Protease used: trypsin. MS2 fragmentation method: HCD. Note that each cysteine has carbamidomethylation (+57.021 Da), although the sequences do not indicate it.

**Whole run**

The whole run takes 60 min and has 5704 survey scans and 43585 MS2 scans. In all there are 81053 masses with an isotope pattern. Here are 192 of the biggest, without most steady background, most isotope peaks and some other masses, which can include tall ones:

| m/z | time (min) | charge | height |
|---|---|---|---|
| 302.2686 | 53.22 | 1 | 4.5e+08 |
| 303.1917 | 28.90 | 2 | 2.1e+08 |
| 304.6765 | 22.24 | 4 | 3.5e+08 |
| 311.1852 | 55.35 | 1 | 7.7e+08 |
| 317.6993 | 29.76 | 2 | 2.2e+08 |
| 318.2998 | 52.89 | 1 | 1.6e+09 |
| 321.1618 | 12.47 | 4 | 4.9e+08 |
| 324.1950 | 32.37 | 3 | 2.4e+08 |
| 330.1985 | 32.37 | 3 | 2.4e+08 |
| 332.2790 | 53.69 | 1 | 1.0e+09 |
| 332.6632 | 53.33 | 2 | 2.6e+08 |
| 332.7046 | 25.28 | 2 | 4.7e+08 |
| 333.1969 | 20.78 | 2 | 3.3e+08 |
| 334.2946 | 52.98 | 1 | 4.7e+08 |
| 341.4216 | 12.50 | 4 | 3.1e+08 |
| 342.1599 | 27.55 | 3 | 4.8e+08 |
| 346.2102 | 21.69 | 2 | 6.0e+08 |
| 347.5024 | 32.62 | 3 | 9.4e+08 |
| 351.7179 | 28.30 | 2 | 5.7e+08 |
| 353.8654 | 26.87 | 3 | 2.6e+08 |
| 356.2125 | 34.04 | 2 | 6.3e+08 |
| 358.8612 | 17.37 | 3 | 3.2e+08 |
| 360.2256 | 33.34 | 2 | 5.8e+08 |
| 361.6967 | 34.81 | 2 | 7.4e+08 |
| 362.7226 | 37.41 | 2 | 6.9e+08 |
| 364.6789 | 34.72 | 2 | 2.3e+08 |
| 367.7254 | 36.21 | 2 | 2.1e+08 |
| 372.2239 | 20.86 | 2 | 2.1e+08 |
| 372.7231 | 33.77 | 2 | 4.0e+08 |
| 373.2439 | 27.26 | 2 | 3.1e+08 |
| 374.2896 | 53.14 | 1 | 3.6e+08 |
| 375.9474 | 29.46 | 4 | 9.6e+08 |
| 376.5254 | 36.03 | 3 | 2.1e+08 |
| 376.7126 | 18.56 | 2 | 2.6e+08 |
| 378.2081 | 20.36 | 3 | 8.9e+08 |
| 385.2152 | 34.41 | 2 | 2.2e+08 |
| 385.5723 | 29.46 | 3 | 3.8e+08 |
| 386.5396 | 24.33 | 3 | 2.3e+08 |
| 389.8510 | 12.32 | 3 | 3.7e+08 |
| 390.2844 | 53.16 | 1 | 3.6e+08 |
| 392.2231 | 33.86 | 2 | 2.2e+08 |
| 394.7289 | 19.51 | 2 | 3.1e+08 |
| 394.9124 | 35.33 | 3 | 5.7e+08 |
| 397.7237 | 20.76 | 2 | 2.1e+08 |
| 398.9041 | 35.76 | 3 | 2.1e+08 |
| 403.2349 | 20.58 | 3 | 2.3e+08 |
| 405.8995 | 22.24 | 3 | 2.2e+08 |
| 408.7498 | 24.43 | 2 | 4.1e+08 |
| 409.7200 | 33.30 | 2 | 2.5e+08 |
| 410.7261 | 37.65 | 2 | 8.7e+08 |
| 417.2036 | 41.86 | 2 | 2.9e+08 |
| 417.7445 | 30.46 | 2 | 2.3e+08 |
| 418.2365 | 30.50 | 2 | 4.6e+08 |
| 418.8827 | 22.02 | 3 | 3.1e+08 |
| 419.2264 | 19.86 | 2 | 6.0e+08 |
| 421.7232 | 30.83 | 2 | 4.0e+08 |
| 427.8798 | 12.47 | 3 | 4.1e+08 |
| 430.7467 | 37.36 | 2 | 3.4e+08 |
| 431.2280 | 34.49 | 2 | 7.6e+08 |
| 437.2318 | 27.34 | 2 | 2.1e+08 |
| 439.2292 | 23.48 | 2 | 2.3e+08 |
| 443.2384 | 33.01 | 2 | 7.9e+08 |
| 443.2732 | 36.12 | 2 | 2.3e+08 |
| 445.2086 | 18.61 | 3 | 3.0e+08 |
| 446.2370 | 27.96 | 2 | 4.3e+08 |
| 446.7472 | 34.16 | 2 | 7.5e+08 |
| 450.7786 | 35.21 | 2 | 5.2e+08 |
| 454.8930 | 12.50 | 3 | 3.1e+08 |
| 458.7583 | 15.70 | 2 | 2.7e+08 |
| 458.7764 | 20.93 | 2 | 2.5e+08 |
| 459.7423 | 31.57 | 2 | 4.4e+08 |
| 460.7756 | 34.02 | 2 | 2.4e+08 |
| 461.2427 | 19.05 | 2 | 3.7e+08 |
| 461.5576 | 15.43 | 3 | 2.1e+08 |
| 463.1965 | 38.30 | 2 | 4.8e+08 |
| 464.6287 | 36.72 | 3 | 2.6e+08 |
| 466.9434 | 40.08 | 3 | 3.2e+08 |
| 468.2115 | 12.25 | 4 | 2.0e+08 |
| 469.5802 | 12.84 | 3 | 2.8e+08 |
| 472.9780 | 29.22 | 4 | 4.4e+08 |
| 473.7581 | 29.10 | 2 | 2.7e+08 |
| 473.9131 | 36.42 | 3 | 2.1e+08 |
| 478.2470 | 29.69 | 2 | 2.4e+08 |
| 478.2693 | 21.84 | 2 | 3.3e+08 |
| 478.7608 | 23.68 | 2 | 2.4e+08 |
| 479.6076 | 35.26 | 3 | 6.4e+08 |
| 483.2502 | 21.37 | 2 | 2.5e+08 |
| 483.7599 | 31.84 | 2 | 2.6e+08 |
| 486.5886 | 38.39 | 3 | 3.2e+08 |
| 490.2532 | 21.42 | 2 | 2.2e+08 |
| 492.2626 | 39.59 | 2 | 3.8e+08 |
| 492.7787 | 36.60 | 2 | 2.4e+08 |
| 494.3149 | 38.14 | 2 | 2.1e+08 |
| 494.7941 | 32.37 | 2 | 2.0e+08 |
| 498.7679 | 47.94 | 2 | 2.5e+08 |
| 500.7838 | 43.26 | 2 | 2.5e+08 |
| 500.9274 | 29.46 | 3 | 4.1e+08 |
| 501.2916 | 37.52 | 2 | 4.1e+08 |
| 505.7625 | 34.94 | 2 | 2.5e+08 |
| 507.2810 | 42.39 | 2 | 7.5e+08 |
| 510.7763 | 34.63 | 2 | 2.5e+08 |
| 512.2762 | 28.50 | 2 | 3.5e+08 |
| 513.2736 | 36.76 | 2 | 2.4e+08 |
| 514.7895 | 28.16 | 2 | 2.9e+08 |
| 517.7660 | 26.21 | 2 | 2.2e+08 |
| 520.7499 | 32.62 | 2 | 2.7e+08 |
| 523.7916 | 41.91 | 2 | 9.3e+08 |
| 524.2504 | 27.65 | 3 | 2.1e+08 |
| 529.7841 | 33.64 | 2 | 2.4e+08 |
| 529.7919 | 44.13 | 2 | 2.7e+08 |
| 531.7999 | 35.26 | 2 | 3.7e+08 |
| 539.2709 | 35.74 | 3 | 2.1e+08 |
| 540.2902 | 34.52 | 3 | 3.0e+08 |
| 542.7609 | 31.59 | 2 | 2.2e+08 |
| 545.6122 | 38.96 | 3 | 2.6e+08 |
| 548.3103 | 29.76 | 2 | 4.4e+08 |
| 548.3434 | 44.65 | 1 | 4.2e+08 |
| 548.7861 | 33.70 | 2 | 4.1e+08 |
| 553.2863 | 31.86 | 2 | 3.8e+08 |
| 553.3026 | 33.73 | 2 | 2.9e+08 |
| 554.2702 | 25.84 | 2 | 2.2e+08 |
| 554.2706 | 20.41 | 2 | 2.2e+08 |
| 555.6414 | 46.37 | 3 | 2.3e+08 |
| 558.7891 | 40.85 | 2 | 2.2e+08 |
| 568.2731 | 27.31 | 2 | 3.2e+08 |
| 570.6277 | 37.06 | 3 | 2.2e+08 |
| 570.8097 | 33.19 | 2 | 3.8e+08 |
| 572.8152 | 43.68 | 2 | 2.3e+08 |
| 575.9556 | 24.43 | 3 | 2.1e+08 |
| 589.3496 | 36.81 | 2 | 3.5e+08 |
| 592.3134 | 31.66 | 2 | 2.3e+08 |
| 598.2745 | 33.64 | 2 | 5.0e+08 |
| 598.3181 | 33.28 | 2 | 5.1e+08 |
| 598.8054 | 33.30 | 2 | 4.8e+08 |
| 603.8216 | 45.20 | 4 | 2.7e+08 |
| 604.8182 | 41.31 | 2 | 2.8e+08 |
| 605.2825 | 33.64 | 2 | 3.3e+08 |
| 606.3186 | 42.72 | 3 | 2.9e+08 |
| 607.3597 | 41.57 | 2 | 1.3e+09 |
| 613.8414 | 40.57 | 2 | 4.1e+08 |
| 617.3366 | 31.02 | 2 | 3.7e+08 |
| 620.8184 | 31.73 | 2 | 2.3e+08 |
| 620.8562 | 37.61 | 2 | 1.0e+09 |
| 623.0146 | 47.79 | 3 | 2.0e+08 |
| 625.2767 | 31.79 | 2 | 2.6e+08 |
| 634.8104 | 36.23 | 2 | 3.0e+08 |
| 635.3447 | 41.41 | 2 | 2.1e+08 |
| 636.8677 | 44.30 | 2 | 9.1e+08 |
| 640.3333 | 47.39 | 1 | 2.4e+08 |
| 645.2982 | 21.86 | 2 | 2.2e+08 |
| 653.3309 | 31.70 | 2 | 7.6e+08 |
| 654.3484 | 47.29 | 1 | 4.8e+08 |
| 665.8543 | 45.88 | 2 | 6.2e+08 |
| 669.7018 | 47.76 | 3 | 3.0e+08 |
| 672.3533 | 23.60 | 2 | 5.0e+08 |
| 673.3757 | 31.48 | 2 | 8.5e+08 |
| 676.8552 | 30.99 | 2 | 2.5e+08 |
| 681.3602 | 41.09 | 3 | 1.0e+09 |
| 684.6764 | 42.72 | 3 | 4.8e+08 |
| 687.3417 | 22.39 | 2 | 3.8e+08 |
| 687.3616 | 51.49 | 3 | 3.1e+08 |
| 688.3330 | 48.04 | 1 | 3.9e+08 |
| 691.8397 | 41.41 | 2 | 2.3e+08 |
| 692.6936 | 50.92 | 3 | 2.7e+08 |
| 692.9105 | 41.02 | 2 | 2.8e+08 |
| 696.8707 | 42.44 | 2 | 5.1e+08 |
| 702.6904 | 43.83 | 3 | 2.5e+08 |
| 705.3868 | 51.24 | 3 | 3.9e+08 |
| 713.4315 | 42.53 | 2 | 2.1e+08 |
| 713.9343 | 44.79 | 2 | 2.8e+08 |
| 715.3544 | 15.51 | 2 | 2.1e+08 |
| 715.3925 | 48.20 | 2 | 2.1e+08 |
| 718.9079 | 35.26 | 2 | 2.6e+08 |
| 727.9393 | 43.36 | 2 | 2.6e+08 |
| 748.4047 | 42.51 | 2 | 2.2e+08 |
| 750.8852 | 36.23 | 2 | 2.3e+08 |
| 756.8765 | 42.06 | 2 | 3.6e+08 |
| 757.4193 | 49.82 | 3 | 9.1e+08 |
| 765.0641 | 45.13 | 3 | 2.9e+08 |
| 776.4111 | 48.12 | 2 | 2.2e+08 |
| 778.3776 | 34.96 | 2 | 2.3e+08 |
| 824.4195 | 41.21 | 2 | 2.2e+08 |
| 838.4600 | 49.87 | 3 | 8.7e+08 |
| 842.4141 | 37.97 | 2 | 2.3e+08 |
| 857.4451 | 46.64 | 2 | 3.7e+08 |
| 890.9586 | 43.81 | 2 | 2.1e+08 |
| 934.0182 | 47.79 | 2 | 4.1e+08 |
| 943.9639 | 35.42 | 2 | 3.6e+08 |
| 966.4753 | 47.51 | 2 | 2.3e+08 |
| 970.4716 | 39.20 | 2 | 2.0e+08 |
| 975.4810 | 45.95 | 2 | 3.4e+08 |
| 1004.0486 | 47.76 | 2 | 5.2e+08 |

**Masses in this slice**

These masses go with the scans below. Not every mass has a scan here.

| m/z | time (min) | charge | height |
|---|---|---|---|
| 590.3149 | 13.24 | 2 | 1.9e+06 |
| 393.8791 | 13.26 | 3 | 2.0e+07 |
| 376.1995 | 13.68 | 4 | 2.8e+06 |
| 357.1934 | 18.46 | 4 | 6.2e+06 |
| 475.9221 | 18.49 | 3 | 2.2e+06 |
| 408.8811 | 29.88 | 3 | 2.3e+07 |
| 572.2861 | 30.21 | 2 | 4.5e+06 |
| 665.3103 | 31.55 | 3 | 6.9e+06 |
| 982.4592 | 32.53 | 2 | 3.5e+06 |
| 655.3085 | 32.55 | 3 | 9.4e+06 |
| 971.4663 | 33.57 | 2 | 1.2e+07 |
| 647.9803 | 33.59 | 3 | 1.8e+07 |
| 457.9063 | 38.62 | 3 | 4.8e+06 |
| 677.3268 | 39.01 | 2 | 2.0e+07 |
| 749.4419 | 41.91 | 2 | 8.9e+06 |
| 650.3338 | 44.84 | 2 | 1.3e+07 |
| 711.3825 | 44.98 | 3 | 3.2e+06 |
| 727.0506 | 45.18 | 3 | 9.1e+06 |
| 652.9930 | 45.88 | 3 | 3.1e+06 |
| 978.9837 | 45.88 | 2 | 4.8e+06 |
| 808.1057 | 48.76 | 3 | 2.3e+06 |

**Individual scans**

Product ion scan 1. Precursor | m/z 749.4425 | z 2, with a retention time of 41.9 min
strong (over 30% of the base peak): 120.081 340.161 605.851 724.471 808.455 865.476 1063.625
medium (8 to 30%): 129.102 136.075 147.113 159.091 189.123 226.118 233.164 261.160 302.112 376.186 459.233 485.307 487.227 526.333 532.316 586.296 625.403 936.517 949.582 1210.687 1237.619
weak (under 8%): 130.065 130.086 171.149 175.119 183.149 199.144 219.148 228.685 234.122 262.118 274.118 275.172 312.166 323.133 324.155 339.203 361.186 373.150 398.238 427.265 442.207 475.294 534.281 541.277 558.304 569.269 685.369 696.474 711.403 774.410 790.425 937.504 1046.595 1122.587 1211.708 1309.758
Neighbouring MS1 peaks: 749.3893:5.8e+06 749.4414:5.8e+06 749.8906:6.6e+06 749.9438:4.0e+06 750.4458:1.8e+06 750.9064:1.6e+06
Peak identities:
y2 +VA	189.123
y7	774.410
b4	427.265
b5 +V	526.333
b6 +V	625.403
b7 +V	724.471
b9 +PQ	949.582
b9 2+	475.294
b10 +N	1063.625
b10 2+	532.316
b11 +F	1210.687
b11 2+	605.851
b12 +V	1309.758
b10-NH3	1046.595
a7	696.474
int VV-CO	171.149
int VV	199.144
int PQ	226.118
int NF-CO	234.122
int NF	262.118
int PQN	340.161
int NFV	361.186
int GQLV	398.238
int PQNF	487.227
int PQNFV	586.296
int PQNFVV	685.369
imm F	120.081
Peptide candidates:
1. KGQLVVVPQNFVVA 99%

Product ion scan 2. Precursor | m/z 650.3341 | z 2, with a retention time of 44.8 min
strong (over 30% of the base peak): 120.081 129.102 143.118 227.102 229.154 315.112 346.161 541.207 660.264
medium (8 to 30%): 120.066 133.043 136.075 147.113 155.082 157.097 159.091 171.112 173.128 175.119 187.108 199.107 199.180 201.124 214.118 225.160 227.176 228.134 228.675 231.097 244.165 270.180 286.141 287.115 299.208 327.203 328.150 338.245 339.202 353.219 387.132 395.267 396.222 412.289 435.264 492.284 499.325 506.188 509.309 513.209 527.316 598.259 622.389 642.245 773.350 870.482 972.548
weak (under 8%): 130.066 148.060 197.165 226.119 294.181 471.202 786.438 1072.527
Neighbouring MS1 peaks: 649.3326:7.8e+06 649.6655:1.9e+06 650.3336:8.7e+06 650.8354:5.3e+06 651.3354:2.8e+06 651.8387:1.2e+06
Peak identities:
y1 +T	120.066
y3 +PE	346.161
y4 +C	506.188
y6 +PG	660.264
y7 +L	773.350
b2 +GV	157.097
b3 +L	270.180
b4 +G	327.203
b6 +LS	527.316
y2-H2O	231.097
y3-H2O	328.150
b6-H2O	509.309
b7-H2O	622.389
a2	129.102
a4	299.208
a6	499.325
int PGC	315.112
int CPE	387.132
int PGCPE	541.207
imm C(cam)	133.043
Peptide candidates:
1. GVLGLSLPGCPET 99%

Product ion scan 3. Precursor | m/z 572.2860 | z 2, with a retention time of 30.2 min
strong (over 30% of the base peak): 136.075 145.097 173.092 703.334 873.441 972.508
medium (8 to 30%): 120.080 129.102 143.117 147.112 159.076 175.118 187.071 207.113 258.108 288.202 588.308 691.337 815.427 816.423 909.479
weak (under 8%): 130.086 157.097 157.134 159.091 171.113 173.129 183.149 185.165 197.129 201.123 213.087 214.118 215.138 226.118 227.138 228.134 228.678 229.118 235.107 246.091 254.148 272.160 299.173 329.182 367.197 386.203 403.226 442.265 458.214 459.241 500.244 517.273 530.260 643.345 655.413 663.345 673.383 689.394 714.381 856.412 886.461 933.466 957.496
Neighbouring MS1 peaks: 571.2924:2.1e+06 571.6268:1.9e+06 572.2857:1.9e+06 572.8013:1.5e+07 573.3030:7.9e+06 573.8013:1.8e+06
Peak identities:
y1 +K	147.112
y3 +GY	367.197
y4 +Y	530.260
y5 +L	643.345
y6 +A	714.381
y7 +T	815.427
y8 +A	886.461
y9 +A	957.496
b2 +DA	187.071
b3 +A	258.108
y1-H2O	129.102
y1-NH3	130.086
a2	159.076
imm Y	136.075
Peptide candidates:
1. DAAATALYGYK 99%

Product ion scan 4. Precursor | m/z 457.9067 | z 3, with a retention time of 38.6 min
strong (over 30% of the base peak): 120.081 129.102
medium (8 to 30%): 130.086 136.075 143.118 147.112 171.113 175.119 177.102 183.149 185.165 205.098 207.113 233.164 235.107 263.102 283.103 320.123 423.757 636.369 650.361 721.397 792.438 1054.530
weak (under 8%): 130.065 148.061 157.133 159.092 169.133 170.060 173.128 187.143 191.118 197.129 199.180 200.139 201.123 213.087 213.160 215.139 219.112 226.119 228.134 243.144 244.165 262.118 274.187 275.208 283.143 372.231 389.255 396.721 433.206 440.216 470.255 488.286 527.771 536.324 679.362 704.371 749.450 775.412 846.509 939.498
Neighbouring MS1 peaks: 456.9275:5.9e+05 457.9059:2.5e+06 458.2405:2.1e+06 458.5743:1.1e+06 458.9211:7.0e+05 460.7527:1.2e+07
Peak identities:
y1 +K	147.112
y2 +K	275.208
y3 +N	389.255
y4 +F	536.324
y5 +N	650.361
y6 +A	721.397
y7 +A	792.438
y7 2+	396.721
y8 +F	939.498
y8 2+	470.255
y9 +D	1054.530
y9 2+	527.771
b2 +IG	171.113
b4 +FD	433.206
y1-H2O	129.102
y1-NH3	130.086
y6-NH3	704.371
y7-NH3	775.412
a2	143.118
int GF-CO	177.102
int FA-CO	191.118
int GF	205.098
int FA	219.112
int FD-CO	235.107
int NK	243.144
int NF	262.118
int FD	263.102
int GFD	320.123
imm F	120.081
Peptide candidates:
1. IGFDFAANFNKK 99%

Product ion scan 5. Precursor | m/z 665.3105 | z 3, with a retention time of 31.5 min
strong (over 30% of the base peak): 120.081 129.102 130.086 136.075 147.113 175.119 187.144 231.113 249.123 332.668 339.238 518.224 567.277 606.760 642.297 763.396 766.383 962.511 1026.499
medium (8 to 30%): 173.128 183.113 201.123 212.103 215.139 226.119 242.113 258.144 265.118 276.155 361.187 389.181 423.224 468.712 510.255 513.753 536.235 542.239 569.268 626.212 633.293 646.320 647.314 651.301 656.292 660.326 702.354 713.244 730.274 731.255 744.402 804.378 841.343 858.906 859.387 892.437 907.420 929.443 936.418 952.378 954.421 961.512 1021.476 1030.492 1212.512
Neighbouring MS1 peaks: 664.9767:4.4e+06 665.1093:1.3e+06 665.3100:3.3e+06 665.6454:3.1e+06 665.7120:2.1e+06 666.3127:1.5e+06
Peak identities:
y1 +K	147.113
y2 +E	276.155
y3 +F	423.224
y4 +S	510.255
y5 +G	567.277
y6 2+ +P	332.668
y7 +V	763.396
y8 +E	892.437
y9 +E	1021.476
y15 2+	858.906
b6	731.255
b15 2+	859.387
y1-H2O	129.102
y1-NH3	130.086
y2-H2O	258.144
y6-H2O	646.320
b7-H2O	841.343
b8-H2O	954.421
b9-H2O 2+	542.239
b10-H2O	1212.512
b10-H2O 2+	606.760
b11-H2O 2+	656.292
a2	249.123
int PGS	242.113
int PGSF	389.181
int PGSFE	518.224
imm F	120.081
Peptide candidates:
1. EFDDHSKLEEVPGSFEK picked at isotope +1 99%

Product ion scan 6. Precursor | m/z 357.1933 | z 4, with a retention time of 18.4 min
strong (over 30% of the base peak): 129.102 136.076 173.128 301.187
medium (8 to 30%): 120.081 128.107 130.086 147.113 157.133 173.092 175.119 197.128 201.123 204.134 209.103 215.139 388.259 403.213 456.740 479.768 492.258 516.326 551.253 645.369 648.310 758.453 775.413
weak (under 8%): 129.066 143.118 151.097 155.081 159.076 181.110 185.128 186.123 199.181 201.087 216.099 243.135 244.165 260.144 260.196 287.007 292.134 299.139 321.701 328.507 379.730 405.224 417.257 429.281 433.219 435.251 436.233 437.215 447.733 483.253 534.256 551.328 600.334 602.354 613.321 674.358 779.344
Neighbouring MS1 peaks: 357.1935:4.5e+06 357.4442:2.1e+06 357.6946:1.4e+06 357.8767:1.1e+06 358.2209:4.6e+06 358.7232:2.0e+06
Peak identities:
y1 +K	147.113
y2 +G	204.134
y3 +P	301.187
y3 2+	151.097
y4 +K	429.281
y6 +NM	674.358
y7 +T	775.413
y8 2+ +H	456.740
y9 2+ +A	492.258
y9 3+	328.507
y11 2+ +EI	613.321
b2 +SI	201.123
y1-H2O	129.102
y1-NH3	130.086
y2-H2O	186.123
y8-H2O 2+	447.733
y9-H2O 2+	483.253
a2	173.128
Peptide candidates:
1. SIEIAHTNMKPGK 99%

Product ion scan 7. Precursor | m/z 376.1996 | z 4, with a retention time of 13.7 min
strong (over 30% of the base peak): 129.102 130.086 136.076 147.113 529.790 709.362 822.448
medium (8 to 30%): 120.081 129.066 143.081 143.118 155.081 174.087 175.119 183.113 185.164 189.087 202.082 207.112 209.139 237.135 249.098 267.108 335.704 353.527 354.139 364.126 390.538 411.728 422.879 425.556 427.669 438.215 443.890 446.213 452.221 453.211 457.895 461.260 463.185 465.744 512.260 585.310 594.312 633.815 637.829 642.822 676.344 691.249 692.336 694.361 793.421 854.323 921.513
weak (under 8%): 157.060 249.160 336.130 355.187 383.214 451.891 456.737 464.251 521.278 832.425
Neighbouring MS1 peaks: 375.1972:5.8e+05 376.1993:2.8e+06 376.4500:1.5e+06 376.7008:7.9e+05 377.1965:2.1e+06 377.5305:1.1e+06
Peak identities:
y1 +K	147.113
y5	709.362
y5 2+	355.187
y6 +I	822.448
y6 2+	411.728
y7 +V	921.513
y7 2+	461.260
y8 2+ +H	529.790
y8 3+	353.527
y9 2+ +E	594.312
y10 2+ +S	637.829
y10 3+	425.556
b7	793.421
y1-H2O	129.102
y1-NH3	130.086
y5-NH3	692.336
y8-NH3 2+	521.278
y9-H2O 2+	585.310
int NS-CO	174.087
int NS	202.082
int HV-CO	209.139
int HV	237.135
int EH-H2O	249.098
int EH	267.108
int SEH-H2O	336.130
int SEH	354.139
int SEHV	453.211
imm Y	136.076
Peptide candidates:
1. INSEHVIYRND[Methyl]K 60%
2. INSEHVIYR[Methyl]NDK 25%

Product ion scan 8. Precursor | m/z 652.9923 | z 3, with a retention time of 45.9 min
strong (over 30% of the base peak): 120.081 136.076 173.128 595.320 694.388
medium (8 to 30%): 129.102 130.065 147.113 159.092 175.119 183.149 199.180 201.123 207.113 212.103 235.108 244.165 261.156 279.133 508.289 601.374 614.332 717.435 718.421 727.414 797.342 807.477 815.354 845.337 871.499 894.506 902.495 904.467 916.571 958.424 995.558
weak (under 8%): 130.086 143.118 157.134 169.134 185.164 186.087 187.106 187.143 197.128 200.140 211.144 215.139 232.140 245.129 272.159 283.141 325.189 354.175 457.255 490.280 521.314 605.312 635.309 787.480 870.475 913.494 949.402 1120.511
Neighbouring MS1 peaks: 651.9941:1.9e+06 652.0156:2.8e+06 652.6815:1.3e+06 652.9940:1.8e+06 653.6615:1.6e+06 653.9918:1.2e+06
Peak identities:
y1 +R	175.119
y2 +G	232.140
y4 +YL	508.289
y5 +S	595.320
y6 +V	694.388
y7 +L	807.477
y8 +S	894.506
y9 +T	995.558
b2 +NP	212.103
b3 +A	283.141
b4 +A	354.175
b9	815.354
y4-H2O	490.280
b9-H2O	797.342
int SL-CO	173.128
int VS	187.106
int SL	201.123
int SF-CO	207.113
int SF	235.108
imm F	120.081
imm Y	136.076
Peptide candidates:
1. NPAATGTDSFTSLVSYLGR 99%

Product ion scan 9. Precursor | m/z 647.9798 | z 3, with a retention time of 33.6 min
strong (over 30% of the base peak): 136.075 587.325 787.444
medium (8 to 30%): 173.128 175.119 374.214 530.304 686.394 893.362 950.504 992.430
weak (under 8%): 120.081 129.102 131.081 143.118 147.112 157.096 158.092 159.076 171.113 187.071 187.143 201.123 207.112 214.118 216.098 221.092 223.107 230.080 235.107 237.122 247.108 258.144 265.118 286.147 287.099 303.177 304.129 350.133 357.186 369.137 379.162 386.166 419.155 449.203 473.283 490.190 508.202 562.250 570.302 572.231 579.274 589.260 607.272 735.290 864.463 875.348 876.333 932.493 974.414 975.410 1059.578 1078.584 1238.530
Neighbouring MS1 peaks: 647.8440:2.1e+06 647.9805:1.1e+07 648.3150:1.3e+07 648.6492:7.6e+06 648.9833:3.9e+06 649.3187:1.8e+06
Peak identities:
y1 +R	175.119
y2 +Q	303.177
y3 +A	374.214
y4 +V	473.283
y5 +G	530.304
y6 +G	587.325
y7 +V	686.394
y8 +T	787.444
y9 +Y	950.504
b2 +AS	159.076
b4 +YG	379.162
b5 +E	508.202
b6 +V	607.272
b9 +GND	893.362
b10 +V	992.430
y1-NH3	158.092
y2-NH3	286.147
y3-NH3	357.186
y6-NH3	570.302
y9-H2O	932.493
b3-H2O	304.129
b5-H2O	490.190
b6-H2O	589.260
b9-H2O	875.348
b9-NH3	876.333
b10-H2O	974.414
b10-NH3	975.410
b12-H2O	1238.530
a2	131.081
a6	579.274
int VG-CO	129.102
int VA-CO	143.118
int VG	157.096
int VA	171.113
int TV-CO	173.128
int GE	187.071
int TV	201.123
int VGG	214.118
int YG	221.092
int YT-CO	237.122
int YT-H2O	247.108
int TVG	258.144
int YT	265.118
int GND	287.099
int YGE	350.133
int VGND	386.166
int YGEV	449.203
imm Y	136.075
Peptide candidates:
1. ASYGEVGNDVYTVGGVAQR 99%

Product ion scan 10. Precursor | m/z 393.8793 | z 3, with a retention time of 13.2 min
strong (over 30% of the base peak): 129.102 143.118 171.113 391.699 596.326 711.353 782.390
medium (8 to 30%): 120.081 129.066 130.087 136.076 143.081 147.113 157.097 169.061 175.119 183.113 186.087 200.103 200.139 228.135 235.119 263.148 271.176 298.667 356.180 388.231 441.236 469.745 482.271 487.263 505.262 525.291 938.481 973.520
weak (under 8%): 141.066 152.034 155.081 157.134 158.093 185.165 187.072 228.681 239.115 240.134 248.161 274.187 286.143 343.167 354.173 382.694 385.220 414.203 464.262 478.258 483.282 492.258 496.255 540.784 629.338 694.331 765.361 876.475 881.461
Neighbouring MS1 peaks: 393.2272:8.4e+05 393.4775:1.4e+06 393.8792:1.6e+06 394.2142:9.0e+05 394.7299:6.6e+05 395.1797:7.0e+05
Peak identities:
y1 +R	175.119
y2 +V	274.187
y3 +N	388.231
y4 +H	525.291
y4 2+	263.148
y5 +A	596.326
y5 2+	298.667
y6 +D	711.353
y6 2+	356.180
y7 +A	782.390
y7 2+	391.699
y8 +V	881.461
y8 2+	441.236
y9 +G	938.481
y9 2+	469.745
y10 2+ +A	505.262
y11 2+ +A	540.784
b2 +VA	171.113
y1-NH3	158.093
y6-NH3	694.331
y7-NH3	765.361
y7-H2O 2+	382.694
y10-H2O 2+	496.255
a2	143.118
int AG	129.066
int GV-CO	129.102
int AA	143.081
int GV	157.097
int AD	187.072
int AAG	200.103
int AGV	228.135
Peptide candidates:
1. VAAGVADAHNVR 99%
Looks chimeric with: GQVLAKPGSIHPHTK [z=4] - y1 147.113, b2 186.087, y2 248.161, y3 385.220, y4 482.271, y8 876.475, y9 973.520

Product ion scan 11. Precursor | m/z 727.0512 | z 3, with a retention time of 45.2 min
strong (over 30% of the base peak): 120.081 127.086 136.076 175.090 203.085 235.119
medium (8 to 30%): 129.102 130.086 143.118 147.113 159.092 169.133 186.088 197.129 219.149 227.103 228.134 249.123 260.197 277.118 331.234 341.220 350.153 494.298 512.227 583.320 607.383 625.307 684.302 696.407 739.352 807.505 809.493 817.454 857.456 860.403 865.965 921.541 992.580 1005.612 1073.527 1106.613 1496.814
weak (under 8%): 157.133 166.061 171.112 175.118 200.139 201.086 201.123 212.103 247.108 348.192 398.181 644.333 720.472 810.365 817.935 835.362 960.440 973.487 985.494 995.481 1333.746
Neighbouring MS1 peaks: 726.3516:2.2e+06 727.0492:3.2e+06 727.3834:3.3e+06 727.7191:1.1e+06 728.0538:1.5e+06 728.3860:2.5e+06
Peak identities:
y1 +K	147.113
y3 +PP	341.220
y3 2+	171.112
y4 2+ +N	228.134
y6 +GA	583.320
y7 +L	696.407
y8 +I	809.493
y10 +PV	1005.612
b2 +TF	249.123
b8	835.362
y1-H2O	129.102
y1-NH3	130.086
imm F	120.081
Peptide candidates:
1. TFDM[Oxidation]VGPAPELPVILGANPPK 90%

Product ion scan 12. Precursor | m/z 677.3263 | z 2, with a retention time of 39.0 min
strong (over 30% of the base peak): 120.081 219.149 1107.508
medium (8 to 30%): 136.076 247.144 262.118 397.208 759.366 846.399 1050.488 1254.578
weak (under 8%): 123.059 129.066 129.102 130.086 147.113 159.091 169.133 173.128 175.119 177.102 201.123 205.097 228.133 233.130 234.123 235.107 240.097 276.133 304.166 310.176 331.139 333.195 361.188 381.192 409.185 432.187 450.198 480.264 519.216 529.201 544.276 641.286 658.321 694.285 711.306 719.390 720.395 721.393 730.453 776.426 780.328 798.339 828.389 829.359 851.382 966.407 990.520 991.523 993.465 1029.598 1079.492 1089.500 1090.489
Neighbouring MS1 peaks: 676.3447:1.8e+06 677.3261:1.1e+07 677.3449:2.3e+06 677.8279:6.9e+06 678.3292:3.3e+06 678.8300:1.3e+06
Peak identities:
y1 +K	147.113
y2 +Y	310.176
y3 +S	397.208
y4 +F	544.276
y5 +N	658.321
y6 +T	759.366
y7 +S	846.399
y8 +F	993.465
y9 +G	1050.488
y10 +G	1107.508
y11 +F	1254.578
b2 +VF	247.144
b3 +G	304.166
b4 +G	361.188
y1-H2O	129.102
y1-NH3	130.086
y7-H2O	828.389
y10-H2O	1089.500
y10-NH3	1090.489
a2	219.149
int FG-CO	177.102
int FG	205.097
int NF-CO	234.123
int FS	235.107
int NF	262.118
int FGGF	409.185
int FSTN	450.198
imm F	120.081
imm Y	136.076
Peptide candidates:
1. VFGGFSTNFSYK 99%

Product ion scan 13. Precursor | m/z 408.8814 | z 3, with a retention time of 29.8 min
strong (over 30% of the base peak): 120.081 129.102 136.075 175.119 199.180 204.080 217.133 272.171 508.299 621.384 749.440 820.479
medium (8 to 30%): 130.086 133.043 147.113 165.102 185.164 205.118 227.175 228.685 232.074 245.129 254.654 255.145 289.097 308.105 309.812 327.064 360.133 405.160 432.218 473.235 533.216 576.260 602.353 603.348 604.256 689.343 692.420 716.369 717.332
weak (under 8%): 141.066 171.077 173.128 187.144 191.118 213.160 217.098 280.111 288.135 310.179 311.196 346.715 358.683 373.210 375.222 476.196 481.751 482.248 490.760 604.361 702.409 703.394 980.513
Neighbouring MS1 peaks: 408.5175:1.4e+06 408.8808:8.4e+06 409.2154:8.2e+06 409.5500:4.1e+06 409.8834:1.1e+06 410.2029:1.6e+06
Peak identities:
y1 +R	175.119
y2 +P	272.171
y3 2+ +H	205.118
y4 +V	508.299
y4 2+	254.654
y5 +L	621.384
y5 2+	311.196
y6 +A	692.420
y6 2+	346.715
y7 +G	749.440
y7 2+	375.222
y8 +A	820.479
y9 +C	980.513
y9 2+	490.760
b2 +PF	245.129
b3 +C	405.160
b4 +A	476.196
b5 +G	533.216
b6 +A	604.256
b7 +L	717.332
y2-NH3	255.145
y5-NH3	604.361
y9-NH3 2+	482.248
a2	217.133
a6	576.260
a7	689.343
int LV-CO	185.164
int CA-CO	204.080
int LV	213.160
int CA	232.074
int FC-CO	280.111
int CAG	289.097
int FC	308.105
int CAGA	360.133
imm F	120.081
imm C(cam)	133.043
Peptide candidates:
1. PFCAGALVHPR 99%

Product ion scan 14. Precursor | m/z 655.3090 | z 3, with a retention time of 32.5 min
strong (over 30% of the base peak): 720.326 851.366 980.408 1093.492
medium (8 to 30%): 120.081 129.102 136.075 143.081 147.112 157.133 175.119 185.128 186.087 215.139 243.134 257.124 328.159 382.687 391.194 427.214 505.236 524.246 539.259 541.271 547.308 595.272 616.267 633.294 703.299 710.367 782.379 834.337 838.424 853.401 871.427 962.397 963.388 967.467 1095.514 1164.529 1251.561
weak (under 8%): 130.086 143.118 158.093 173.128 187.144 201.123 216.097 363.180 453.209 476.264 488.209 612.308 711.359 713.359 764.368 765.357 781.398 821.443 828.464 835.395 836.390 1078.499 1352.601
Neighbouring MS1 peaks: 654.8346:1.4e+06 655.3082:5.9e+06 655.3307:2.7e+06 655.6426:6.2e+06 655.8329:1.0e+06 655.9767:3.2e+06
Peak identities:
y1 +R	175.119
y3 +SE	391.194
y4 +N	505.236
y5 +Q	633.294
y6 +S	720.326
y12	1352.601
b2 +AA	143.081
b3 +N	257.124
b4 +A	328.159
b7 +GGV	541.271
b8 +A	612.308
y1-NH3	158.093
y4-NH3	488.209
y5-NH3	616.267
y6-NH3	703.299
b7-NH3	524.246
int AGG	186.087
Peptide candidates:
1. AANAGGVAVSGLEM[Oxidation]SQNSER 99%

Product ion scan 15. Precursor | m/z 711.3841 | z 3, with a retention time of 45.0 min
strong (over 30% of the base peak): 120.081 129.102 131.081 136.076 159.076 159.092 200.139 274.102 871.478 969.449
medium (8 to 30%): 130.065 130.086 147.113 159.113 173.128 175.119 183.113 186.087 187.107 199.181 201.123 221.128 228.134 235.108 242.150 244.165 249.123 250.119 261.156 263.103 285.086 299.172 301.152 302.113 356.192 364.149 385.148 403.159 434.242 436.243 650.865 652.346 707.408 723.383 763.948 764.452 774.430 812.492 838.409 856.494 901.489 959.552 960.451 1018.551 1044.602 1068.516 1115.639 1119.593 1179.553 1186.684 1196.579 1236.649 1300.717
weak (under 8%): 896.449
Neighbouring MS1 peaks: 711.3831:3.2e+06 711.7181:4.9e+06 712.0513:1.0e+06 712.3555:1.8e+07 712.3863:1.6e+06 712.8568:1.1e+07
Peak identities:
y1 +K	147.113
y2 +N	261.156
y2 2+	131.081
y10	1044.602
y11 +A	1115.639
y12 +A	1186.684
y13 +N	1300.717
y13 2+	650.865
y14 2+ +L	707.408
y15 2+ +I	763.948
y17 2+ +GQ	856.494
b2 +SA	159.076
b3 +D	274.102
y1-H2O	129.102
y1-NH3	130.086
b4-H2O	403.159
int GAL	242.150
int GQI	299.172
imm F	120.081
y15 2+ 13C	764.452
Peptide candidates:
1. SADFGQILNAAGALKDVSLNK 99%

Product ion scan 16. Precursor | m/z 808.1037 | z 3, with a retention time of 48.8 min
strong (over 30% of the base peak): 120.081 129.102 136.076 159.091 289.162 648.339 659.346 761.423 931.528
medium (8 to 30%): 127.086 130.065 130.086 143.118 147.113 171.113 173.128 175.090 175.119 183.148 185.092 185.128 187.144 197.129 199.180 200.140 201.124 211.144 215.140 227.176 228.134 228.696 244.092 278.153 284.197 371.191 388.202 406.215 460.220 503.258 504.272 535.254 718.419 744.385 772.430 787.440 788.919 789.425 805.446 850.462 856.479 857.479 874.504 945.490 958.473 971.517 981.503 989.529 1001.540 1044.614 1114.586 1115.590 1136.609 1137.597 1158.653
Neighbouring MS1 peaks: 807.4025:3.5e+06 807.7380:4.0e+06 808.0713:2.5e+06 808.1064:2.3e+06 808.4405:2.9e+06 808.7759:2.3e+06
Peak identities:
y1 +K	147.113
y2 +M	278.153
y3 +Q	406.215
y4 +E	535.254
y5 +I	648.339
y6 +L	761.423
y7 +L	874.504
y8 +G	931.528
y9 +L	1044.614
y10 +N	1158.653
b6	718.419
b7 +S	805.446
b9 +PS	989.529
b10 +F	1136.609
y1-H2O	129.102
y1-NH3	130.086
y3-H2O	388.202
y7-NH3	857.479
b7-H2O	787.440
b9-H2O	971.517
int LG-CO	143.118
int LG	171.113
int LS-CO	173.128
int SP	185.092
int TL-CO	187.144
int TL-H2O	197.129
int LL-CO	199.180
int NL-CO	200.140
int LS	201.124
int TL	215.140
int LL	227.176
int NL	228.134
int LGL	284.197
int IEQ	371.191
int PSFQ	460.220
int FQNL	503.258
imm F	120.081
Peptide candidates:
1. KLDFTLSPSFQNLGLLIEQMK 99%

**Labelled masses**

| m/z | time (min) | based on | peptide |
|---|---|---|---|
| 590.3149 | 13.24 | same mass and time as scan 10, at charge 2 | VAAGVADAHNVR |
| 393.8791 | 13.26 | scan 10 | VAAGVADAHNVR |
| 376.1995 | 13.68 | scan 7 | INSEHVIYRND[Methyl]K (site uncertain) |
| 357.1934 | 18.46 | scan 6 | SIEIAHTNMKPGK |
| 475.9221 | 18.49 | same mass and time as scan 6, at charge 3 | SIEIAHTNMKPGK |
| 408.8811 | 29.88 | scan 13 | PFCAGALVHPR |
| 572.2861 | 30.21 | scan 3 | DAAATALYGYK |
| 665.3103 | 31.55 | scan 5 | EFDDHSKLEEVPGSFEK picked at isotope +1 |
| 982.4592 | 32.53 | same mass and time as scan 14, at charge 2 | AANAGGVAVSGLEM[Oxidation]SQNSER |
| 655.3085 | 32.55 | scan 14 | AANAGGVAVSGLEM[Oxidation]SQNSER |
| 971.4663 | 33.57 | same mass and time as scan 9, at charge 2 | ASYGEVGNDVYTVGGVAQR |
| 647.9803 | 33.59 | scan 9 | ASYGEVGNDVYTVGGVAQR |
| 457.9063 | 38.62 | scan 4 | IGFDFAANFNKK |
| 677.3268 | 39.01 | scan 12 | VFGGFSTNFSYK |
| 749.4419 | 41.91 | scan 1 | KGQLVVVPQNFVVA |
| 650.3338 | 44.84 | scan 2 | GVLGLSLPGCPET |
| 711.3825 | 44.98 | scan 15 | SADFGQILNAAGALKDVSLNK |
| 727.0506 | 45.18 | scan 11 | TFDM[Oxidation]VGPAPELPVILGANPPK |
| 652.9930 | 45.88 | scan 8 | NPAATGTDSFTSLVSYLGR |
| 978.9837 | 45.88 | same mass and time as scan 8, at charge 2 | NPAATGTDSFTSLVSYLGR |
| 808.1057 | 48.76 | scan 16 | KLDFTLSPSFQNLGLLIEQMK |